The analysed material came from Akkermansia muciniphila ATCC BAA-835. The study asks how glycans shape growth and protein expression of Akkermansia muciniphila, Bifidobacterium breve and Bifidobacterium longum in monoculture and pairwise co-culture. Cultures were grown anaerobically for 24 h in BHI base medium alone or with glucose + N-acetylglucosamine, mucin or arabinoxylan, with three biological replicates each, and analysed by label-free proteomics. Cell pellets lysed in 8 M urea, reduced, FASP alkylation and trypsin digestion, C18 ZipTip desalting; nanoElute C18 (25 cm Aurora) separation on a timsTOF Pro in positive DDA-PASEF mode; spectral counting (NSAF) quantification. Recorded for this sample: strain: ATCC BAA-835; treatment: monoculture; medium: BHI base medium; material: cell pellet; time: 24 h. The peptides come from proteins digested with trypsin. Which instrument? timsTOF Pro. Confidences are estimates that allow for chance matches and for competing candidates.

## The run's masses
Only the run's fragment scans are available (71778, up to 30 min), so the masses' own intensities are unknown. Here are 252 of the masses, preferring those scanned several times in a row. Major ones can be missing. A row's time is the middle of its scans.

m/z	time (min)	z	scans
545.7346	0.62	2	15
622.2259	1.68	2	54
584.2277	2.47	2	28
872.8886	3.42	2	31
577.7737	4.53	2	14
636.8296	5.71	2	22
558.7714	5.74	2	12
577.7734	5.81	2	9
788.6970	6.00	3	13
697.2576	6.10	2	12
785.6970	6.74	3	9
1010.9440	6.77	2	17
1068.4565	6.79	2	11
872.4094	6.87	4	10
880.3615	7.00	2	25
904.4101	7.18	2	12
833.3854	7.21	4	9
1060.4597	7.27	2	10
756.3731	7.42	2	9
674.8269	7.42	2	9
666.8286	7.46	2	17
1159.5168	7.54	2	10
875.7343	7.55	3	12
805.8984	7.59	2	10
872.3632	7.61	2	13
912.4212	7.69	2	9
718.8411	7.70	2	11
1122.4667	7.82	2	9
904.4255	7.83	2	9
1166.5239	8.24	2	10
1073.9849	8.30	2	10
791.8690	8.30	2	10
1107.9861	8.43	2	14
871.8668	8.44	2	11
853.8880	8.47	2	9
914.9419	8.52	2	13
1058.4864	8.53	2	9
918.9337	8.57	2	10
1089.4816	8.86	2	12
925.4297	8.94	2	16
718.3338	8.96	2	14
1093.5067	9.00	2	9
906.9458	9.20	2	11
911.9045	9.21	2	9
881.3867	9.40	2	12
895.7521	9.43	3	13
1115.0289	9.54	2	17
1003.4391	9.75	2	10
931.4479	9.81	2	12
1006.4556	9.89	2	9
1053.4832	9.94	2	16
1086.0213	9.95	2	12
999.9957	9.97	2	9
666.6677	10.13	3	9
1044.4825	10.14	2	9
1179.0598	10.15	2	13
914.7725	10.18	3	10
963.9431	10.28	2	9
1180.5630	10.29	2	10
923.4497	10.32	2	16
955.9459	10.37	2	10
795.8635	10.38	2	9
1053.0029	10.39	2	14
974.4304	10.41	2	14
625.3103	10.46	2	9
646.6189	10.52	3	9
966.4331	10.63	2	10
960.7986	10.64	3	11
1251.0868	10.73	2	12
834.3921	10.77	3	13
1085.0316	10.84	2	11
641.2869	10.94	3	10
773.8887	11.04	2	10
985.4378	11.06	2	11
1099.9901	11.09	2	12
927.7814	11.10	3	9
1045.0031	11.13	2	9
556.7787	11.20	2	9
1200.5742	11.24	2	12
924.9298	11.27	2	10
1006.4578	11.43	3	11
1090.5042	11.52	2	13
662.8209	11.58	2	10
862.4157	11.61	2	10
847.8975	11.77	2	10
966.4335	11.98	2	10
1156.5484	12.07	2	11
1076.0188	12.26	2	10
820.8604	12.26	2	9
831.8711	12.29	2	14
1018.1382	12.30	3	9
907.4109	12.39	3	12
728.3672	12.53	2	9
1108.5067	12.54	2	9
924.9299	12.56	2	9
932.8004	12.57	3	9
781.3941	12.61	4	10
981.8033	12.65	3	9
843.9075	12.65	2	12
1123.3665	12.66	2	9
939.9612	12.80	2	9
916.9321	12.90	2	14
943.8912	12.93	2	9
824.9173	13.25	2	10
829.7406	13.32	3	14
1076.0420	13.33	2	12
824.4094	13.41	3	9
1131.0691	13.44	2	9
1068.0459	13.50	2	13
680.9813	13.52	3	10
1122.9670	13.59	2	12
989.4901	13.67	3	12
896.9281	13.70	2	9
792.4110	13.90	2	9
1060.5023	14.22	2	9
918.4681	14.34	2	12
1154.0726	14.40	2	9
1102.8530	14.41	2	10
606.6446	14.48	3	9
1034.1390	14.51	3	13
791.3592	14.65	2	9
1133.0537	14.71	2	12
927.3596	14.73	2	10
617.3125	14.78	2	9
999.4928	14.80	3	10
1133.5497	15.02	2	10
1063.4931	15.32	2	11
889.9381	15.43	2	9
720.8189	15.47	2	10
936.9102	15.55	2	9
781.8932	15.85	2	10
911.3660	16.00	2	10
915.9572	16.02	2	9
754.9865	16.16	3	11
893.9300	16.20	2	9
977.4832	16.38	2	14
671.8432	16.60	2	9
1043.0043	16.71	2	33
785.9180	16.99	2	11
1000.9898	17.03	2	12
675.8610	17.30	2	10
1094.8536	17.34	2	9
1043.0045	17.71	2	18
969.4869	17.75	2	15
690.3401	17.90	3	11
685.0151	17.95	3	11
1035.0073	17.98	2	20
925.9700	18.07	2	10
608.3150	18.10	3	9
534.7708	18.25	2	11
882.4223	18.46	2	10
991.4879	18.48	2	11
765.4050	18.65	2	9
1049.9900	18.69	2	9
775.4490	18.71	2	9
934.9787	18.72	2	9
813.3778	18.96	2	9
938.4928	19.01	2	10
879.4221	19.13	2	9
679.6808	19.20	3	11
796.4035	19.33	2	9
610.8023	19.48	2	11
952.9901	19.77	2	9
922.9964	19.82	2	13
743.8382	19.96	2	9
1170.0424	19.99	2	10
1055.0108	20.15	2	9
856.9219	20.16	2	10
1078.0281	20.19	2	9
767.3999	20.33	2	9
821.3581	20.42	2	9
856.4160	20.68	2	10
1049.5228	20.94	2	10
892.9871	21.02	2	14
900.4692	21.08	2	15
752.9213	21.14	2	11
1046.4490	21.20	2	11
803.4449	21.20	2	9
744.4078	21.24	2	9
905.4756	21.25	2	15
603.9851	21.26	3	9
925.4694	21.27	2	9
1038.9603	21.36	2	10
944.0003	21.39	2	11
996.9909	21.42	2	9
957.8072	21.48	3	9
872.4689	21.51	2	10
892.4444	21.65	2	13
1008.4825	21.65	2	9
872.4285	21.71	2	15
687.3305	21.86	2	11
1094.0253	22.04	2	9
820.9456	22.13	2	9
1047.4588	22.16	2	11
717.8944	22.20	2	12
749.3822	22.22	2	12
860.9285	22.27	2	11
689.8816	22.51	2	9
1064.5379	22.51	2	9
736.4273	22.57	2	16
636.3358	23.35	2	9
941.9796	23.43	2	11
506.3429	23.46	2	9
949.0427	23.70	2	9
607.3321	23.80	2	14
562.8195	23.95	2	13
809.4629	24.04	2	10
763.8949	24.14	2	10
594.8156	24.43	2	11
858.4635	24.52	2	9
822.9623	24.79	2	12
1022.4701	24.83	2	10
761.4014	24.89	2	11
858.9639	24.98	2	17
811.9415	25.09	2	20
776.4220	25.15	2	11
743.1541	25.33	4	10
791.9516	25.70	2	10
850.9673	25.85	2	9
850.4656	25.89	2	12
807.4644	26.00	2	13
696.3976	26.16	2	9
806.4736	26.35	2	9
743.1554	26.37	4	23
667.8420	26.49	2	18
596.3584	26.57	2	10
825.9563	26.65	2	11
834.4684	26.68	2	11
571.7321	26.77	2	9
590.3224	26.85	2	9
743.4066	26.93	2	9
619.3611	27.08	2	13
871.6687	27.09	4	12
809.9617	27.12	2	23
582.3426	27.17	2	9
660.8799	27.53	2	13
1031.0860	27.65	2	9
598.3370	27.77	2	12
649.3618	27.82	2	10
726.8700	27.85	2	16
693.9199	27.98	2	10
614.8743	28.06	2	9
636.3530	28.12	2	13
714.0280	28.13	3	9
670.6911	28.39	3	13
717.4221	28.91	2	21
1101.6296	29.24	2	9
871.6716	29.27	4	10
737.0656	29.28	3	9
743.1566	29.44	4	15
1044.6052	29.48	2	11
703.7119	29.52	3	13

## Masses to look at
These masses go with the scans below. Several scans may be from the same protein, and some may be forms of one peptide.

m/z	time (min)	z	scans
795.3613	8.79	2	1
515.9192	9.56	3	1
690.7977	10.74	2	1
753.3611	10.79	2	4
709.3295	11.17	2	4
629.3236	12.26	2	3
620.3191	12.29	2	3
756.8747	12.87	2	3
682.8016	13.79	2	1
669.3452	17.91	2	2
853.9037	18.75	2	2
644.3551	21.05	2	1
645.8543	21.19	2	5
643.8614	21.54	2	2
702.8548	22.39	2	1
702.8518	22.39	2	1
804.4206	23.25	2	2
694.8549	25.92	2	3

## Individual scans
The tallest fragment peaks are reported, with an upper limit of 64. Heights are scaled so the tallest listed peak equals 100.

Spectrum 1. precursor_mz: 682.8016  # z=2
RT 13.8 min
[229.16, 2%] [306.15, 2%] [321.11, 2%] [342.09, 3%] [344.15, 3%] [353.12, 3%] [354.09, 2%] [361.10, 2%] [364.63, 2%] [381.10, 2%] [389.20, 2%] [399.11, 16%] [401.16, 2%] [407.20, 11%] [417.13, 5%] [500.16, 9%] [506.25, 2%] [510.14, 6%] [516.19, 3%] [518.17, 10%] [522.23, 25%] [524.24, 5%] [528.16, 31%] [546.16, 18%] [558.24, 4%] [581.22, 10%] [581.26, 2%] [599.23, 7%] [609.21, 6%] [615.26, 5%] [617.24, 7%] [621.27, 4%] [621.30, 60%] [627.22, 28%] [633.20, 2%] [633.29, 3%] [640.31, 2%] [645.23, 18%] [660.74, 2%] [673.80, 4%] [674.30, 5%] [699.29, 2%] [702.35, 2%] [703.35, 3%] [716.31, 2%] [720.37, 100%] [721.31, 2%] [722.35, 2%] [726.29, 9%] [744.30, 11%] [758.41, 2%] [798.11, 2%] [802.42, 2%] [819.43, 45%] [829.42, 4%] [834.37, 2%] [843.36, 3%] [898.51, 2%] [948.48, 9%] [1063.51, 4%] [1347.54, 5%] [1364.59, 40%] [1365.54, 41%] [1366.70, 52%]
Candidate peptides:
1. EGDDEVVVDTMR | very high
From: 3-isopropylmalate dehydrogenase (leuB, B2UQ84)
Matched peaks: 306.15 is y2+ | 389.20 is y3-H2O+ | 399.11 is b4-H2O+ | 407.20 is y3+ | 417.13 is b4+ | 522.23 is y4+ | 528.16 is b5-H2O+ | 546.16 is b5+ | 617.24 is a6+ | 621.30 is y5+ | 627.22 is b6-H2O+ | 645.23 is b6+ | 673.80 is p-H2O++ | 674.30 is p-H2O++ 13C | 702.35 is y6-H2O+ | 703.35 is y6-NH3+ | 716.31 is a7+ | 720.37 is y6+ | 726.29 is b7-H2O+ | 744.30 is b7+ | 802.42 is y7-NH3+ | 819.43 is y7+ | 843.36 is b8+ | 948.48 is y8+ | 1063.51 is y9+ | 1364.59 is p+

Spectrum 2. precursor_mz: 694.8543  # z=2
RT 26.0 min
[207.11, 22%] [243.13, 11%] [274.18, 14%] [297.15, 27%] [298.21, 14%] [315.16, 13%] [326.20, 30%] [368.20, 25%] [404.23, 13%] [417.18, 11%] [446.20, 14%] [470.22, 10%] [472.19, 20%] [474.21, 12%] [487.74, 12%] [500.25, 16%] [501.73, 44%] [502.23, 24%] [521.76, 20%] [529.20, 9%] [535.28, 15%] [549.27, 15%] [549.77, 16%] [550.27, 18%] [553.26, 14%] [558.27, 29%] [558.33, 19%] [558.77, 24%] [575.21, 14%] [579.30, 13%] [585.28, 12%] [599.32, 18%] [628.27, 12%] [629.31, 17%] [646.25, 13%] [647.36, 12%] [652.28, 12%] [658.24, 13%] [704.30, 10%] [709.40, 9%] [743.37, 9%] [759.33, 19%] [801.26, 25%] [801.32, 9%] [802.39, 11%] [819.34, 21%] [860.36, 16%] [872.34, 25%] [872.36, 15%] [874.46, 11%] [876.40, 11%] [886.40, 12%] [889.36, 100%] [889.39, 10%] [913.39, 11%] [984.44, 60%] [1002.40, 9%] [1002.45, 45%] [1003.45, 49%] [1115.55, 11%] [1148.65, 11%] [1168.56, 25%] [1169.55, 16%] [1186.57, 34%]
Candidate peptides:
1. VNTAEMGDAIIAAL | high
From: 3-isopropylmalate dehydrogenase (leuB, B2UQ84)
Matched peaks: 274.18 is y3+ | 297.15 is b3-H2O+ | 298.21 is int(AII) | 315.16 is b3+ | 628.27 is b6-H2O+ | 872.34 is b9-NH3+ | 874.46 is y9+ | 889.36 is b9+ | 984.44 is b10-H2O+ | 1002.45 is b10+ | 1003.45 is b10+ 13C | 1115.55 is b11+ | 1168.56 is b12-H2O+ | 1169.55 is b12-NH3+ | 1186.57 is b12+

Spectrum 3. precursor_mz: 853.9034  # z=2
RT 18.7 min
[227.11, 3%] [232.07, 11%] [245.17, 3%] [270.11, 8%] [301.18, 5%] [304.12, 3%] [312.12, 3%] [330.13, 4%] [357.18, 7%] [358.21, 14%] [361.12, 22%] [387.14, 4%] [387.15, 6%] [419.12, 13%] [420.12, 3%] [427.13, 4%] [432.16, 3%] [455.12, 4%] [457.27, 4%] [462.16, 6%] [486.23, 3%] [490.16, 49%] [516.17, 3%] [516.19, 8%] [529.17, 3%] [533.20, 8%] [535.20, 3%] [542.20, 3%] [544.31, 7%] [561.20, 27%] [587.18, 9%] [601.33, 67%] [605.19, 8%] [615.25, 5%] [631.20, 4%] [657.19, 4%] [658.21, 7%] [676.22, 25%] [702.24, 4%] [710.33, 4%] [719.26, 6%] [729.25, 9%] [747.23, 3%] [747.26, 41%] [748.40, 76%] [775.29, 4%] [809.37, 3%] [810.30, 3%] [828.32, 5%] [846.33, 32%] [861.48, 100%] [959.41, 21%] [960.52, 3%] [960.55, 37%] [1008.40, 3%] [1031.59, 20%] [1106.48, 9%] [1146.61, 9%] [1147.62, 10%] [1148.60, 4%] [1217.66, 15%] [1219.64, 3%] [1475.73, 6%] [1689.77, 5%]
Candidate peptides:
1. AC[+57.0215]EEADAVLFGSVGGPK | very high
From: 3-isopropylmalate dehydrogenase (leuB, B2UQ84)
Matched peaks: 232.07 is b2+ | 301.18 is y3+ | 312.12 is int(EEA-H2O) | 330.13 is int(EEA) | 357.18 is int(ADAV) | 358.21 is y4+ | 361.12 is b3+ | 387.15 is int(EADA) | 419.12 is int(C[+57.0215]EE) | 457.27 is y5+ | 462.16 is a4+ | 490.16 is b4+ | 533.20 is a5+ | 544.31 is y6+ | 561.20 is b5+ | 601.33 is y7+ | 658.21 is b6-H2O+ | 676.22 is b6+ | 719.26 is a7+ | 729.25 is b7-H2O+ | 747.26 is b7+ | 748.40 is y8+ | 809.37 is y16-H2O++ | 828.32 is b8-H2O+ | 846.33 is b8+ | 861.48 is y9+ | 959.41 is b9+ | 960.55 is y10+ | 1031.59 is y11+ | 1106.48 is b10+ | 1146.61 is y12+ | 1147.62 is y12+ 13C | 1217.66 is y13+ | 1475.73 is y15+

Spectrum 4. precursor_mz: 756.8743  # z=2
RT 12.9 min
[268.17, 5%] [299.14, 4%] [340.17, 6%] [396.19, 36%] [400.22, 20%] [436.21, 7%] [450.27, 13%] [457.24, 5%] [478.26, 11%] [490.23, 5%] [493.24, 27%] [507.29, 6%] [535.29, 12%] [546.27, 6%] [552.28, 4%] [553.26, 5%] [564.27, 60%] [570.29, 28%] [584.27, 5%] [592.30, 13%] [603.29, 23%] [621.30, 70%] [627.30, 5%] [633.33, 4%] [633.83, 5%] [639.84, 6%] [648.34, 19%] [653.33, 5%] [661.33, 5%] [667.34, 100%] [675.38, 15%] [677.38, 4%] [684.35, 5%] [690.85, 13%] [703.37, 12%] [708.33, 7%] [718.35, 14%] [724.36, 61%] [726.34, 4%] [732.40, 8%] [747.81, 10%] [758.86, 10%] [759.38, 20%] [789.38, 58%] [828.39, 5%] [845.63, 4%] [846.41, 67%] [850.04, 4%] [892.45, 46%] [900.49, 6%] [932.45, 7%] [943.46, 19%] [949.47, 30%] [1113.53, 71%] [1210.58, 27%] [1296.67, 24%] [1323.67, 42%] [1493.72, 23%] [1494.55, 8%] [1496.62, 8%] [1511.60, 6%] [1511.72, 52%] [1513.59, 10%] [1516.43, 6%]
Candidate peptides: no reliable match

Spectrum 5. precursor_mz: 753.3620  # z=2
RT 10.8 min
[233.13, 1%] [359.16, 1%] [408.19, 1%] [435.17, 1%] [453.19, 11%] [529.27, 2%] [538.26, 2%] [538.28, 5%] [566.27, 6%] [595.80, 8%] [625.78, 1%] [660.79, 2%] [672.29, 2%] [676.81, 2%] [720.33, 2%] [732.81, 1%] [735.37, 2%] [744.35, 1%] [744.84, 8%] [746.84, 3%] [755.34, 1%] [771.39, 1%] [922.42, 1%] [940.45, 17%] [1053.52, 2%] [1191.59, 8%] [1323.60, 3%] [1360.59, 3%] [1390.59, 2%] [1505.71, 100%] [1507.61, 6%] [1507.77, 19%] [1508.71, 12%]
Candidate peptides:
1. WEHLPANEQPER | high
From: 3-isopropylmalate dehydrogenase (leuB, B2UQ84)
Matched peaks: 435.17 is b3-H2O+ | 453.19 is b3+ | 529.27 is y4+ | 538.28 is a4+ | 566.27 is b4+ | 595.80 is y10++ | 744.35 is p-H2O++ | 744.84 is p-NH3++ | 940.45 is y8+ | 1053.52 is y9+ | 1505.71 is p+

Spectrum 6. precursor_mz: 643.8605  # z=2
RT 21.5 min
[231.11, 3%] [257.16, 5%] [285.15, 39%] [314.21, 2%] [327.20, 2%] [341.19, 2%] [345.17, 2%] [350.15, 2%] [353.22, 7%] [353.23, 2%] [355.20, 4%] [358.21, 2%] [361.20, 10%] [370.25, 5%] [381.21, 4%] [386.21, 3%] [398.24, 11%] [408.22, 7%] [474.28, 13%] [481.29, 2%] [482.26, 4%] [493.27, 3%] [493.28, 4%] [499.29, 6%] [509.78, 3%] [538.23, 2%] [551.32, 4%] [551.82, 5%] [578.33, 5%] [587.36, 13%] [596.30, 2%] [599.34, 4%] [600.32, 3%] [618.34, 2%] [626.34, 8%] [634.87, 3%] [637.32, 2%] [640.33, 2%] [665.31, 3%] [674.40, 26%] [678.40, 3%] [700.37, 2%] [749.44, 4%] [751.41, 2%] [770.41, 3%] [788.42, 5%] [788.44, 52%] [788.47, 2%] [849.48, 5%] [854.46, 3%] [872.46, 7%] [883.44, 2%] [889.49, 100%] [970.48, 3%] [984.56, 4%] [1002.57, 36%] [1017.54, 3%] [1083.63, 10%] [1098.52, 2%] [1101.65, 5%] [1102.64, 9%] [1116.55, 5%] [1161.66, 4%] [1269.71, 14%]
Candidate peptides:
1. ANVLTNSLLWR | very high
From: 3-isopropylmalate dehydrogenase (leuB, B2UQ84)
Matched peaks: 257.16 is a3+ | 285.15 is b3+ | 314.21 is int(VLT) | 327.20 is int(NVL) | 361.20 is y2+ | 370.25 is a4+ | 381.21 is b4-NH3+ | 386.21 is y6-NH3++ | 398.24 is b4+ | 474.28 is y3+ | 481.29 is b5-H2O+ | 482.26 is b5-NH3+ | 493.28 is y8-NH3++ | 499.29 is b5+ | 551.32 is y9++ | 551.82 is y9++ 13C | 587.36 is y4+ | 596.30 is b6-NH3+ | 599.34 is y10-H2O++ | 634.87 is p-H2O++ | 674.40 is y5+ | 700.37 is b7+ | 788.44 is y6+ | 872.46 is y7-NH3+ | 889.49 is y7+ | 984.56 is y8-H2O+ | 1002.57 is y8+ | 1083.63 is y9-H2O+ | 1101.65 is y9+

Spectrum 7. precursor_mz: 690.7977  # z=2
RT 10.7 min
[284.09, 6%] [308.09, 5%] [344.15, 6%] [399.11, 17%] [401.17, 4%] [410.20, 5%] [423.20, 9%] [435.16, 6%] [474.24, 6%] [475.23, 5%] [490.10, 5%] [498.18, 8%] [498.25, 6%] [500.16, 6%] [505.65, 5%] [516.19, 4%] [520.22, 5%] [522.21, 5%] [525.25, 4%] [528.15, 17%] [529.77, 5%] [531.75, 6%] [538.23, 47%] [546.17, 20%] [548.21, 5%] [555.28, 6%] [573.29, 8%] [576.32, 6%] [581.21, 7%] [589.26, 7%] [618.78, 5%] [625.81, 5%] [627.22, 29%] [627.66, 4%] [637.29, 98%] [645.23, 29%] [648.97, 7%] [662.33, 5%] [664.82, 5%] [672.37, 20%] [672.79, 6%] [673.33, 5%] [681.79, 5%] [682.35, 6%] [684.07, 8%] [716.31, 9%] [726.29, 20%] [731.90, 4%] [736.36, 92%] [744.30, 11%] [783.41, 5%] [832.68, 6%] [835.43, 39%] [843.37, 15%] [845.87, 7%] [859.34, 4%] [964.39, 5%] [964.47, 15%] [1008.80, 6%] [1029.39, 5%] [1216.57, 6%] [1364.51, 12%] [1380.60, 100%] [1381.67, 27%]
Relative to scan 1, this peptide measures about 15.99 Da heavier. Shared peaks include that scan's b5+, b6+, b7+ and b8+. Moved by the same mass: that scan's y3+ to 423.20, y4+ to 538.23, y5+ to 637.29, y6+ to 736.36, y7+ to 835.43.
Candidate peptides:
1. EGDDEVVVDTM[+15.9949]R | very high
From: 3-isopropylmalate dehydrogenase (leuB, B2UQ84)
Matched peaks: 284.09 is b3-H2O+ | 399.11 is b4-H2O+ | 423.20 is y3+ | 520.22 is y4-H2O+ | 528.15 is b5-H2O+ | 538.23 is y4+ | 546.17 is b5+ | 573.29 is y5-CH4SO+ | 589.26 is y10-NH3++ | 627.22 is b6-H2O+ | 637.29 is y5+ | 645.23 is b6+ | 672.37 is y6-CH4SO+ | 681.79 is p-H2O++ | 716.31 is a7+ | 726.29 is b7-H2O+ | 736.36 is y6+ | 744.30 is b7+ | 835.43 is y7+ | 843.37 is b8+ | 964.47 is y8+

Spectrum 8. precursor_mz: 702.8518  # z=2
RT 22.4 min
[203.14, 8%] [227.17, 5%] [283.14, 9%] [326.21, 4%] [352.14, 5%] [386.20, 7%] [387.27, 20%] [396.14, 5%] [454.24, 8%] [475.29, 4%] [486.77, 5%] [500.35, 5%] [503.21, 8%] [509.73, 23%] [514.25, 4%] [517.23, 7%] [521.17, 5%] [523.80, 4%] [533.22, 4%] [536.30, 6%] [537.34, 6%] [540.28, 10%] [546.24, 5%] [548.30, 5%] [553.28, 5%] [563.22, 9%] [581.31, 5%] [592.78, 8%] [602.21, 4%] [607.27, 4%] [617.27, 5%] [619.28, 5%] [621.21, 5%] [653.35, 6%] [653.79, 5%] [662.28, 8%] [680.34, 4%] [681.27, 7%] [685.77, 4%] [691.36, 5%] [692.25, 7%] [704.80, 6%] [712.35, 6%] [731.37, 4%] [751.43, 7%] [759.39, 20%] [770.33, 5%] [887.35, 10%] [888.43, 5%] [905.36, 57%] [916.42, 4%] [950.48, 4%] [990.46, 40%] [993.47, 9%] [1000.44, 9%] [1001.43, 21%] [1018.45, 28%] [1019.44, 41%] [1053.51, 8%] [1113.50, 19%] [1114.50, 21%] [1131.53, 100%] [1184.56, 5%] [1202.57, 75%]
Compared with scan 2, the neutral mass is about 16.00 Da heavier. Shifted by that mass: scan 2's b9+ to 905.36, b10+ to 1018.45, b11+ to 1131.53, b12+ to 1202.57.
Candidate peptides:
1. VNTAEM[+15.9949]GDAIIAAL | high
From: 3-isopropylmalate dehydrogenase (leuB, B2UQ84)
Matched peaks: 203.14 is y2+ | 227.17 is int(II) | 386.20 is b4+ | 387.27 is y4+ | 500.35 is y5+ | 662.28 is b6+ | 770.33 is b8-CH4SO+ | 887.35 is b9-H2O+ | 905.36 is b9+ | 990.46 is a10+ | 1000.44 is b10-H2O+ | 1001.43 is b10-NH3+ | 1018.45 is b10+ | 1114.50 is b11-NH3+ | 1131.53 is b11+ | 1184.56 is b12-H2O+ | 1202.57 is b12+

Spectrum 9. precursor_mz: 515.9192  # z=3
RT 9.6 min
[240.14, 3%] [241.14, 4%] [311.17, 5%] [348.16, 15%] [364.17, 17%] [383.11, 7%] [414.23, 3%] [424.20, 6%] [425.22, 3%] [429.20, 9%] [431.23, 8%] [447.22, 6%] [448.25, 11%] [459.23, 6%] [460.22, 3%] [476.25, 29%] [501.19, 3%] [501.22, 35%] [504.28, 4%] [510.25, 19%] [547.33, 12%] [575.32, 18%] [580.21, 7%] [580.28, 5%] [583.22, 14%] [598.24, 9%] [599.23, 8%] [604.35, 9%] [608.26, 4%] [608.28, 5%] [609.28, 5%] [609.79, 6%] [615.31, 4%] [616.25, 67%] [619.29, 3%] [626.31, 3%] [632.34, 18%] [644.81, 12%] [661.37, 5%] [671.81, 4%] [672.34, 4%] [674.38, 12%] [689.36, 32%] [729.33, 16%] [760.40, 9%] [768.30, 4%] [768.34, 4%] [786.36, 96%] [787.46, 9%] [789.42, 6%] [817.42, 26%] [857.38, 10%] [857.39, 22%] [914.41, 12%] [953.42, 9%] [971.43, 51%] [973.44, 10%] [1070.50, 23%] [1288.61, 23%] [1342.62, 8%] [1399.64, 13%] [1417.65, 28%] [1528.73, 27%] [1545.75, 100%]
Candidate peptides:
1. KEAFVGGAGIDHC[+57.0215]GK | very high
From: 3-isopropylmalate dehydrogenase (leuB, B2UQ84)
Matched peaks: 240.14 is b2-H2O+ | 311.17 is b3-H2O+ | 348.16 is int(EAF) | 364.17 is y3+ | 429.20 is y8++ | 447.22 is int(EAFV) | 448.25 is a4+ | 459.23 is b4-NH3+ | 476.25 is b4+ | 501.22 is y4+ | 510.25 is p-NH3+++ | 575.32 is b5+ | 598.24 is y5-H2O+ | 599.23 is y5-NH3+ | 604.35 is a6+ | 609.28 is y12++ | 615.31 is b6-NH3+ | 616.25 is y5+ | 632.34 is b6+ | 644.81 is y13++ | 661.37 is a7+ | 671.81 is b13++ | 672.34 is b7-NH3+ | 689.36 is b7+ | 729.33 is y6+ | 760.40 is b8+ | 768.34 is y7-H2O+ | 786.36 is y7+ | 817.42 is b9+ | 857.39 is y8+ | 914.41 is y9+ | 953.42 is y10-H2O+ | 971.43 is y10+ | 1070.50 is y11+ | 1288.61 is y13+ | 1342.62 is b13+ | 1399.64 is b14+ | 1417.65 is y14+ | 1545.75 is p+

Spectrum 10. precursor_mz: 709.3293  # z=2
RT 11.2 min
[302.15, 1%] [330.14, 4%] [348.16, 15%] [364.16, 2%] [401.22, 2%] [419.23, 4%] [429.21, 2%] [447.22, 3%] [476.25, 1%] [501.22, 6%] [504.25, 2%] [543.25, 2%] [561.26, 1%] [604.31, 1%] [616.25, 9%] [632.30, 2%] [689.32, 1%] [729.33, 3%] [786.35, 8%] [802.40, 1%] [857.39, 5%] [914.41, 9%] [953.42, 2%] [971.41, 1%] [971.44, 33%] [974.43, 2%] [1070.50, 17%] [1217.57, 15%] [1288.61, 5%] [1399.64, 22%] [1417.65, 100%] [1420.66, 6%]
Relative to scan 9, this peptide measures about 128.09 Da lighter. Recurring here: scan 9's y5+, y6+, y7+, y8+, y9+, y10+, y11+ and y13+. Shifted by that mass: scan 9's b4+ to 348.16 (b3+ here), b5+ to 447.22 (b4+ here), b6+ to 504.25 (b5+ here), b7+ to 561.26 (b6+ here), b8+ to 632.30 (b7+ here).
Candidate peptides:
1. EAFVGGAGIDHC[+57.0215]GK | very high
From: 3-isopropylmalate dehydrogenase (leuB, B2UQ84)
Matched peaks: 330.14 is b3-H2O+ | 348.16 is b3+ | 364.16 is y3+ | 419.23 is a4+ | 429.21 is b4-H2O+ | 447.22 is b4+ | 476.25 is a5+ | 501.22 is y4+ | 504.25 is b5+ | 543.25 is b6-H2O+ | 561.26 is b6+ | 604.31 is a7+ | 616.25 is y5+ | 632.30 is b7+ | 689.32 is b8+ | 729.33 is y6+ | 786.35 is y7+ | 802.40 is b9+ | 857.39 is y8+ | 914.41 is y9+ | 953.42 is y10-H2O+ | 971.44 is y10+ | 1070.50 is y11+ | 1217.57 is y12+ | 1288.61 is y13+ | 1417.65 is p+

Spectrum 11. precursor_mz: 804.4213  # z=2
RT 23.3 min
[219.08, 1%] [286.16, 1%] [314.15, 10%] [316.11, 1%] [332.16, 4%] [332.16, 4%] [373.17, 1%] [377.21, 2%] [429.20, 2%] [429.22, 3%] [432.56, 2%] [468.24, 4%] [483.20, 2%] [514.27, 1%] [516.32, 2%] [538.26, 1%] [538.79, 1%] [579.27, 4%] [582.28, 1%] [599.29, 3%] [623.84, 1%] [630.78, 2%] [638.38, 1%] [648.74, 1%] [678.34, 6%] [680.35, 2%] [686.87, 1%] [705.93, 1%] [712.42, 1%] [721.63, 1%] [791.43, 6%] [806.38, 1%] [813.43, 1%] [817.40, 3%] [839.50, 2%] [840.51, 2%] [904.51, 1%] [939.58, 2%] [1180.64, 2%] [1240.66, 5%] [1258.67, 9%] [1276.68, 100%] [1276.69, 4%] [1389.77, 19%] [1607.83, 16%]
Candidate peptides:
1. MSIPSTSLLVDSMVK | very high
From: Transcriptional regulator, MarR family (Amuc_2028, B2UP67)
Matched peaks: 219.08 is b2+ | 314.15 is b3-H2O+ | 332.16 is b3+ | 373.17 is int(PSTS) | 429.22 is b4+ | 579.27 is y5+ | 599.29 is b6-H2O+ | 678.34 is y6+ | 686.87 is y13-NH3++ | 791.43 is y7+ | 817.40 is b8+ | 904.51 is y8+ | 1258.67 is y12-H2O+ | 1276.68 is y12+ | 1389.77 is y13+ | 1607.83 is p+

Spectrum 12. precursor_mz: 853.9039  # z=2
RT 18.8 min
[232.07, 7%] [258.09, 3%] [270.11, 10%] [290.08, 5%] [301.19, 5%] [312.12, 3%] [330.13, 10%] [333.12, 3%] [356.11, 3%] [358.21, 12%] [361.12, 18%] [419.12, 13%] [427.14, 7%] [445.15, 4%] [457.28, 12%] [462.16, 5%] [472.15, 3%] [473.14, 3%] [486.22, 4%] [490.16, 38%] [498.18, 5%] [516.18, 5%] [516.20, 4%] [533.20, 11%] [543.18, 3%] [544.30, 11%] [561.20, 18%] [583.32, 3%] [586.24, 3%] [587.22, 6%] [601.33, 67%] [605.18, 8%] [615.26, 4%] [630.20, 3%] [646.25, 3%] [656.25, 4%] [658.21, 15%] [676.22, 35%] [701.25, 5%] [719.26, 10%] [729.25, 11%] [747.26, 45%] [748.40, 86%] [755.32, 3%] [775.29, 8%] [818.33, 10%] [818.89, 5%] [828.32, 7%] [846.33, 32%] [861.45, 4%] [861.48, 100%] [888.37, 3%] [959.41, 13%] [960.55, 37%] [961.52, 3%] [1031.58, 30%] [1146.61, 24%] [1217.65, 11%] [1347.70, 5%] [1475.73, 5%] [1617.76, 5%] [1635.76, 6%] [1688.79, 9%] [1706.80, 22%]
The same precursor as scan 3 and at about the same time. Recurring here: scan 3's y7+, y8+, y9+, y10+, y11+, y12+, y13+ and y15+.
Candidate peptides:
1. AC[+57.0215]EEADAVLFGSVGGPK | very high
From: 3-isopropylmalate dehydrogenase (leuB, B2UQ84)
Matched peaks: 232.07 is b2+ | 290.08 is int(C[+57.0215]E) | 301.19 is y3+ | 312.12 is int(EEA-H2O) | 330.13 is int(EEA) | 333.12 is a3+ | 358.21 is y4+ | 361.12 is b3+ | 419.12 is int(C[+57.0215]EE) | 445.15 is int(EEAD) | 457.28 is y5+ | 462.16 is a4+ | 472.15 is b4-H2O+ | 490.16 is b4+ | 533.20 is a5+ | 543.18 is b5-H2O+ | 544.30 is y6+ | 561.20 is b5+ | 583.32 is y7-H2O+ | 601.33 is y7+ | 658.21 is b6-H2O+ | 676.22 is b6+ | 719.26 is a7+ | 729.25 is b7-H2O+ | 747.26 is b7+ | 748.40 is y8+ | 818.33 is a8+ | 828.32 is b8-H2O+ | 846.33 is b8+ | 861.48 is y9+ | 959.41 is b9+ | 960.55 is y10+ | 1031.58 is y11+ | 1146.61 is y12+ | 1217.65 is y13+ | 1475.73 is y15+ | 1617.76 is y16-H2O+ | 1635.76 is y16+ | 1706.80 is p+

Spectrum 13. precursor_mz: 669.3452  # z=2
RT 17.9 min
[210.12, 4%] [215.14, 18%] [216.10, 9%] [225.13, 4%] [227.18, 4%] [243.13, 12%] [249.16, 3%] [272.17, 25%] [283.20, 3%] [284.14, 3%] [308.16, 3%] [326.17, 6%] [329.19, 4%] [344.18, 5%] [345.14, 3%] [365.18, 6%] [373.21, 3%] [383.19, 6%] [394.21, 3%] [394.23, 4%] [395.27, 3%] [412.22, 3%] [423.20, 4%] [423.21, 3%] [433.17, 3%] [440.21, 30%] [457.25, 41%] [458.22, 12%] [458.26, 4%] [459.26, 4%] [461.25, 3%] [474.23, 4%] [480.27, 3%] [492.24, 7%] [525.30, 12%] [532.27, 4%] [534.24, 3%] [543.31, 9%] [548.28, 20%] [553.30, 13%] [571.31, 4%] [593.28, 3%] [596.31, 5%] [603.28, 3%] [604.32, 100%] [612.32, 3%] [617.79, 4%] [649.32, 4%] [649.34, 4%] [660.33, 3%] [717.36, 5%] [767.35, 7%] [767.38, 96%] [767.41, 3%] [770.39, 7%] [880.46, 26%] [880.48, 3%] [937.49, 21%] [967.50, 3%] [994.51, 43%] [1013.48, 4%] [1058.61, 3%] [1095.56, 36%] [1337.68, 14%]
Candidate peptides:
1. ELTGGLYFGQPR | very high
From: 3-isopropylmalate dehydrogenase (leuB, B2UQ84)
Matched peaks: 215.14 is a2+ | 216.10 is int(TGG) | 225.13 is b2-H2O+ | 243.13 is b2+ | 272.17 is y2+ | 326.17 is b3-H2O+ | 344.18 is b3+ | 383.19 is b4-H2O+ | 440.21 is b5-H2O+ | 457.25 is y4+ | 458.22 is b5+ | 543.31 is a6+ | 548.28 is y10++ | 553.30 is b6-H2O+ | 571.31 is b6+ | 596.31 is y11-NH3++ | 604.32 is y5+ | 660.33 is p-H2O++ | 767.38 is y6+ | 880.46 is y7+ | 937.49 is y8+ | 994.51 is y9+ | 1095.56 is y10+ | 1337.68 is p+

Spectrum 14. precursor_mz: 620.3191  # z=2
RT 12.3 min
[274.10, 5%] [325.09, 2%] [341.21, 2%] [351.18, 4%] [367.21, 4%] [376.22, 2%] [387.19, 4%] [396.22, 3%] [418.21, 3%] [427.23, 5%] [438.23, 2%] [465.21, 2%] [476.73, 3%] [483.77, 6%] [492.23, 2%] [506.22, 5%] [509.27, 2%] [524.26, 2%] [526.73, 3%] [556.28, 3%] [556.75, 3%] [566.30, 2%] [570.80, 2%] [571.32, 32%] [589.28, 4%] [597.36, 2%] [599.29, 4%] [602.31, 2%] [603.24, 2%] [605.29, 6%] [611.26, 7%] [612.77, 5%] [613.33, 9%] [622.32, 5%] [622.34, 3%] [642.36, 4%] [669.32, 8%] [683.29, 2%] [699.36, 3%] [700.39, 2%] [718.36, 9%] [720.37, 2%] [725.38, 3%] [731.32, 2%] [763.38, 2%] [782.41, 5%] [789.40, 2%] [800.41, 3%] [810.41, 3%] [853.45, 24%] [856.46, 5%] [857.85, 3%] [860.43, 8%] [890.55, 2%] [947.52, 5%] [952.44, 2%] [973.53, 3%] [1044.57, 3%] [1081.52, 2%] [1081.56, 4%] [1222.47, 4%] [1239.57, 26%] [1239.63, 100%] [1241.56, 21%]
Candidate peptides:
1. TGDLAT[-18.0106]GAPGEIR | high
From: 3-isopropylmalate dehydrogenase (leuB, B2UQ84)
Matched peaks: 274.10 is b3+ | 387.19 is b4+ | 427.23 is y9++ | 483.77 is y10++ | 571.32 is y5+ | 642.36 is y6+ | 669.32 is b8+ | 782.41 is y8+ | 853.45 is y9+ | 952.44 is b11+ | 1081.56 is y11+ | 1239.63 is p+

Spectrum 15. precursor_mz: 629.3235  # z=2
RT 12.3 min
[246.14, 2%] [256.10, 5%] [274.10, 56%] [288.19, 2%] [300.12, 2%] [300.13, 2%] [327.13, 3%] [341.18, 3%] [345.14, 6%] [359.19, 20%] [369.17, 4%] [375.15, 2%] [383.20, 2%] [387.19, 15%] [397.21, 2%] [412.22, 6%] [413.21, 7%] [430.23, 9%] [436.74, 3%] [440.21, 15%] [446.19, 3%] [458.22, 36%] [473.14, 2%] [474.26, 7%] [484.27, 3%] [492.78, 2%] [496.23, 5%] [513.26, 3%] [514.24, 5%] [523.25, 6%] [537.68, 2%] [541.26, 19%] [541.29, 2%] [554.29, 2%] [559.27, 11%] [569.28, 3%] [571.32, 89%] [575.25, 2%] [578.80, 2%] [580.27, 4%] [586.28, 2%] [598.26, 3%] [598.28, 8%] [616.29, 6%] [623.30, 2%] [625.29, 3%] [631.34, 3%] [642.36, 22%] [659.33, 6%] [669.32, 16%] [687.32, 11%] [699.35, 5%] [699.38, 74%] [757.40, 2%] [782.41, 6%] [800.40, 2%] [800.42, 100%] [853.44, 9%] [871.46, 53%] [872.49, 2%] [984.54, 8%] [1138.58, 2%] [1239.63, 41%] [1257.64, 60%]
Relative to scan 14, this peptide measures about 18.01 Da heavier. Recurring here: that scan's b3+, b4+, y5+ and y6+. Moved by the same mass, divided by the ion's charge: scan 14's b8+ to 687.32, y8+ to 800.42, y9+ to 871.46, y10++ to 492.78.
Candidate peptides:
1. TGDLATGAPGEIR | very high
From: 3-isopropylmalate dehydrogenase (leuB, B2UQ84)
Matched peaks: 274.10 is b3+ | 341.18 is y7-H2O++ | 359.19 is a4+ | 369.17 is b4-H2O+ | 387.19 is b4+ | 397.21 is int(PGEI) | 430.23 is a5+ | 440.21 is b5-H2O+ | 458.22 is b5+ | 474.26 is y4+ | 492.78 is y10++ | 541.26 is b6-H2O+ | 541.29 is y11-H2O++ | 554.29 is y5-NH3+ | 559.27 is b6+ | 571.32 is y5+ | 578.80 is y12++ | 598.28 is b7-H2O+ | 616.29 is b7+ | 642.36 is y6+ | 659.33 is a8+ | 669.32 is b8-H2O+ | 687.32 is b8+ | 699.38 is y7+ | 782.41 is y8-H2O+ | 800.42 is y8+ | 853.44 is y9-H2O+ | 871.46 is y9+ | 984.54 is y10+ | 1138.58 is y12-H2O+ | 1257.64 is p+

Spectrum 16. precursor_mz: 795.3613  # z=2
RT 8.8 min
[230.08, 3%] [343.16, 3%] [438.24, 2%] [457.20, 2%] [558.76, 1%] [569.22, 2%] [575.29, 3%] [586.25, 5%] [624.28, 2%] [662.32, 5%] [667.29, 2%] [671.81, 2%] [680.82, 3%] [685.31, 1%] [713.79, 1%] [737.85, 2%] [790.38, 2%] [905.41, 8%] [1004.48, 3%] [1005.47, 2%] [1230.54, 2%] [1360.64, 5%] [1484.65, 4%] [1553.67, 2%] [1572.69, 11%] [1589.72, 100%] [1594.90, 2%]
Candidate peptides:
1. DNLNEVDQSHYQK | very high
From: Transcriptional regulator, MarR family (Amuc_2028, B2UP67)
Matched peaks: 230.08 is b2+ | 343.16 is b3+ | 438.24 is y3+ | 457.20 is b4+ | 558.76 is y9-NH3++ | 569.22 is b5-NH3+ | 575.29 is y4+ | 586.25 is b5+ | 624.28 is y10++ | 662.32 is y5+ | 667.29 is b6-H2O+ | 671.81 is y11-H2O++ | 680.82 is y11++ | 685.31 is b6+ | 713.79 is b12-NH3++ | 737.85 is y12++ | 790.38 is y6+ | 905.41 is y7+ | 1004.48 is y8+ | 1230.54 is y10-NH3+ | 1360.64 is y11+ | 1589.72 is p+

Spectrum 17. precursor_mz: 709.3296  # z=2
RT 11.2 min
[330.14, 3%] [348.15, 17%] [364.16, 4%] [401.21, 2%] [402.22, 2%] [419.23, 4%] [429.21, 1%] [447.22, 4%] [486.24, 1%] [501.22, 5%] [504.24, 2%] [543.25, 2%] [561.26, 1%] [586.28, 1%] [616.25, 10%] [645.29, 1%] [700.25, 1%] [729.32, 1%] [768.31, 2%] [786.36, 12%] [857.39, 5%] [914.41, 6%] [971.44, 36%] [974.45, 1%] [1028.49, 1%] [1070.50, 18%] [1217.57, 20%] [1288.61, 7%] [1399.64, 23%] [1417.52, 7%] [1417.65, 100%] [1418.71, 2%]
Same precursor as scan 10 and at about the same time. The peaks in common include scan 10's y6+, y7+, y8+, y9+, y10+, y11+, y12+ and y13+.
Candidate peptides:
1. EAFVGGAGIDHC[+57.0215]GK | very high
From: 3-isopropylmalate dehydrogenase (leuB, B2UQ84)
Matched peaks: 330.14 is b3-H2O+ | 348.15 is b3+ | 364.16 is y3+ | 419.23 is a4+ | 429.21 is b4-H2O+ | 447.22 is b4+ | 486.24 is b5-H2O+ | 501.22 is y4+ | 504.24 is b5+ | 543.25 is b6-H2O+ | 561.26 is b6+ | 616.25 is y5+ | 729.32 is y6+ | 786.36 is y7+ | 857.39 is y8+ | 914.41 is y9+ | 971.44 is y10+ | 1070.50 is y11+ | 1217.57 is y12+ | 1288.61 is y13+ | 1417.65 is p+

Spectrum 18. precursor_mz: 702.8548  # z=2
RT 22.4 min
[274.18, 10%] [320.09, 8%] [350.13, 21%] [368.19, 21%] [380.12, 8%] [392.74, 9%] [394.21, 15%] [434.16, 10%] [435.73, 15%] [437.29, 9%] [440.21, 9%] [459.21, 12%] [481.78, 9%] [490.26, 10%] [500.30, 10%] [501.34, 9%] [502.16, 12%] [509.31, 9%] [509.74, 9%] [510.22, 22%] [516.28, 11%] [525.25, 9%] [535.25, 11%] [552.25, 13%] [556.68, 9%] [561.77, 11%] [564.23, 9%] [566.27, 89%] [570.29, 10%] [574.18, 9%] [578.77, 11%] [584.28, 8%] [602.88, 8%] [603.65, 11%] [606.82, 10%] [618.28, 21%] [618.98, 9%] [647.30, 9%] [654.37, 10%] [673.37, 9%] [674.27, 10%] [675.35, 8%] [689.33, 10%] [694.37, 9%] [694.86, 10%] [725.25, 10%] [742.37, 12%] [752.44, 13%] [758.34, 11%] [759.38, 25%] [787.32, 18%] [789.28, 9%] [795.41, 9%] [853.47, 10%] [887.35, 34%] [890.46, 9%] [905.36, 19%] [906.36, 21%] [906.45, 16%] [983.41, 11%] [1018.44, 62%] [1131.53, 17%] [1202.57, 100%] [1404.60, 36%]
The same precursor as scan 8 and at about the same time. Shared peaks include that scan's b9+, b10+, b11+ and b12+.
Candidate peptides:
1. VNTAEM[+15.9949]GDAIIAAL | high
From: 3-isopropylmalate dehydrogenase (leuB, B2UQ84)
Matched peaks: 274.18 is y3+ | 320.09 is int(M[+15.9949]GD) | 368.19 is b4-H2O+ | 887.35 is b9-H2O+ | 890.46 is y9+ | 905.36 is b9+ | 906.36 is b9+ 13C | 1018.44 is b10+ | 1131.53 is b11+ | 1202.57 is b12+

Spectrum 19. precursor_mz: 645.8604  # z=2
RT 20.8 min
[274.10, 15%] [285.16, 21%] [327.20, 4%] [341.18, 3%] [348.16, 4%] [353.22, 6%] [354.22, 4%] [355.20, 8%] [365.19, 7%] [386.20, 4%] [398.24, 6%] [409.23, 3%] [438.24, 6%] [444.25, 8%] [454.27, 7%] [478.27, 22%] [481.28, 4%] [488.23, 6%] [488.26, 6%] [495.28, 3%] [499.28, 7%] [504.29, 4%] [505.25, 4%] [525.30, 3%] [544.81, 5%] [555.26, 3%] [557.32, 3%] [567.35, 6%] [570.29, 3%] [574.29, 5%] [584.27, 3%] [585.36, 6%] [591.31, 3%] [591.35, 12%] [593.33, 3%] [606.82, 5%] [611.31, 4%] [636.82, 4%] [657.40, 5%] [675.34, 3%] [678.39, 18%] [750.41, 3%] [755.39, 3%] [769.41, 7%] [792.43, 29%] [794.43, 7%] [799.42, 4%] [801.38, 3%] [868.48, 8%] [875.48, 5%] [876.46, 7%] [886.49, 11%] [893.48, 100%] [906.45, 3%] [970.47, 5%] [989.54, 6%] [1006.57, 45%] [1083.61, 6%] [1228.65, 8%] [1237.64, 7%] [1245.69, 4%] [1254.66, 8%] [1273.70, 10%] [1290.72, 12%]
Relative to scan 6, this peptide measures about 4.00 Da heavier. Recurring here: scan 6's b3+, b4+ and b5+. Moved by the same mass: scan 6's y2+ to 365.19, y3+ to 478.27, y4+ to 591.35, y5+ to 678.39, y6+ to 792.43.
Candidate peptides:
1. ANVLTNSLLW[+3.9949]R | high
From: 3-isopropylmalate dehydrogenase (leuB, B2UQ84)
Matched peaks: 285.16 is b3+ | 327.20 is int(NVL) | 365.19 is y2+ | 398.24 is b4+ | 438.24 is y7-H2O++ | 478.27 is y3+ | 481.28 is b5-H2O+ | 495.28 is y8-NH3++ | 499.28 is b5+ | 544.81 is y9-NH3++ | 591.35 is y4+ | 678.39 is y5+ | 792.43 is y6+ | 875.48 is y7-H2O+ | 876.46 is y7-NH3+ | 893.48 is y7+ | 989.54 is y8-NH3+ | 1006.57 is y8+

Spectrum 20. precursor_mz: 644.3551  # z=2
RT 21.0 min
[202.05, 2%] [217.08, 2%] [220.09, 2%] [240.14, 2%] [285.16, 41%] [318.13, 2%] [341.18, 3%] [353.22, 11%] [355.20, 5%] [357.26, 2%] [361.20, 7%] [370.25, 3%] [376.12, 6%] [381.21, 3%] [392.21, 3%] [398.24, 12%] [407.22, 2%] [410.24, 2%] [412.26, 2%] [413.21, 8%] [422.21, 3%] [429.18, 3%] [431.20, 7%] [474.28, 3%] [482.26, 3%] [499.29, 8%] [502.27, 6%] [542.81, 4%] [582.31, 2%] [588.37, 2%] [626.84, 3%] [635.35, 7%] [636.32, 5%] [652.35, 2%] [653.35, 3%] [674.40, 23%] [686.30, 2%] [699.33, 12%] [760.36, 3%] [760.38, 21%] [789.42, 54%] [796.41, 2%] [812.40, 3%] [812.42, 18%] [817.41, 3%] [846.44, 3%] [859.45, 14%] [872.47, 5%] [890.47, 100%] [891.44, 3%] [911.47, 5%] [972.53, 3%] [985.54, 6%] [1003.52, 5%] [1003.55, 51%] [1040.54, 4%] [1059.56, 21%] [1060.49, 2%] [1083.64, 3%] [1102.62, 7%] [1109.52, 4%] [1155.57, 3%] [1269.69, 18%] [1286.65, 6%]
Compared with scan 6, the neutral mass is about 0.99 Da heavier. Shared peaks include that scan's b3+, b4+, b5+, y2+, y3+ and y5+. Moved by the same mass: that scan's y6+ to 789.42, y7+ to 890.47, y8+ to 1003.55, y9+ to 1102.62.
Candidate peptides:
1. ANVLTN[+0.9840]SLLWR | very high
From: 3-isopropylmalate dehydrogenase (leuB, B2UQ84)
Matched peaks: 285.16 is b3+ | 361.20 is y2+ | 370.25 is a4+ | 381.21 is b4-NH3+ | 398.24 is b4+ | 474.28 is y3+ | 482.26 is b5-NH3+ | 499.29 is b5+ | 502.27 is y8++ | 542.81 is y9-H2O++ | 635.35 is p-H2O++ | 674.40 is y5+ | 789.42 is y6+ | 796.41 is b8-H2O+ | 872.47 is y7-H2O+ | 890.47 is y7+ | 985.54 is y8-H2O+ | 1003.55 is y8+ | 1102.62 is y9+

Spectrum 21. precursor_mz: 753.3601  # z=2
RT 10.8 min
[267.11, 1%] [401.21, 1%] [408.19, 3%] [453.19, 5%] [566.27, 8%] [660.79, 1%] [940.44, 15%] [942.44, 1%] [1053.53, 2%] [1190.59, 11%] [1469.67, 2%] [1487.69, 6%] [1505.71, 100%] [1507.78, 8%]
The same precursor as scan 5 and at about the same time. Shared peaks include that scan's b3+, b4+, y8+ and y9+.
Candidate peptides:
1. WEHLPANEQPER | high
From: 3-isopropylmalate dehydrogenase (leuB, B2UQ84)
Matched peaks: 401.21 is y3+ | 453.19 is b3+ | 566.27 is b4+ | 940.44 is y8+ | 1053.53 is y9+ | 1190.59 is y10+ | 1505.71 is p+

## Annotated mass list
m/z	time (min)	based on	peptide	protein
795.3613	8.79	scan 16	DNLNEVDQSHYQK	Transcriptional regulator, MarR family (B2UP67)
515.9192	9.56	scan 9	KEAFVGGAGIDHC[+57.0215]GK	leuB
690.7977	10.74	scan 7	EGDDEVVVDTM[+15.9949]R	leuB
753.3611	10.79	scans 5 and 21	WEHLPANEQPER	leuB
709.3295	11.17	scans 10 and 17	EAFVGGAGIDHC[+57.0215]GK	leuB
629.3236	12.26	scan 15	TGDLATGAPGEIR	leuB
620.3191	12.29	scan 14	TGDLAT[-18.0106]GAPGEIR	leuB
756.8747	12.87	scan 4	unassigned	-
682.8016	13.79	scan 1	EGDDEVVVDTMR	leuB
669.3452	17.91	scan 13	ELTGGLYFGQPR	leuB
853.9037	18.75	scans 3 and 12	AC[+57.0215]EEADAVLFGSVGGPK	leuB
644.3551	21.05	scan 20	ANVLTN[+0.9840]SLLWR	leuB
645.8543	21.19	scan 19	ANVLTNSLLW[+3.9949]R	leuB
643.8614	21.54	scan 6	ANVLTNSLLWR	leuB
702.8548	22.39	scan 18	VNTAEM[+15.9949]GDAIIAAL	leuB
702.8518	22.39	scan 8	VNTAEM[+15.9949]GDAIIAAL	leuB
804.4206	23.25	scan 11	MSIPSTSLLVDSMVK	Transcriptional regulator, MarR family (B2UP67)
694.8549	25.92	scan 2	VNTAEMGDAIIAAL	leuB

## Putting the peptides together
- Scans 1, 2, 3, 5, 6, 7, 8, 9, 10, 12, 13, 14, 15, 17, 18, 19, 20 and 21: 9 peptides of 3-isopropylmalate dehydrogenase (leuB, B2UQ84). These scans cover residues 42-56, 65-93, 140-151, 156-167, 197-207 and 343-369 of its 369 residues.
- Scans 11 and 16: 2 peptides of Transcriptional regulator, MarR family (Amuc_2028, B2UP67). These scans cover residues 25-37 and 74-88 of its 156 residues.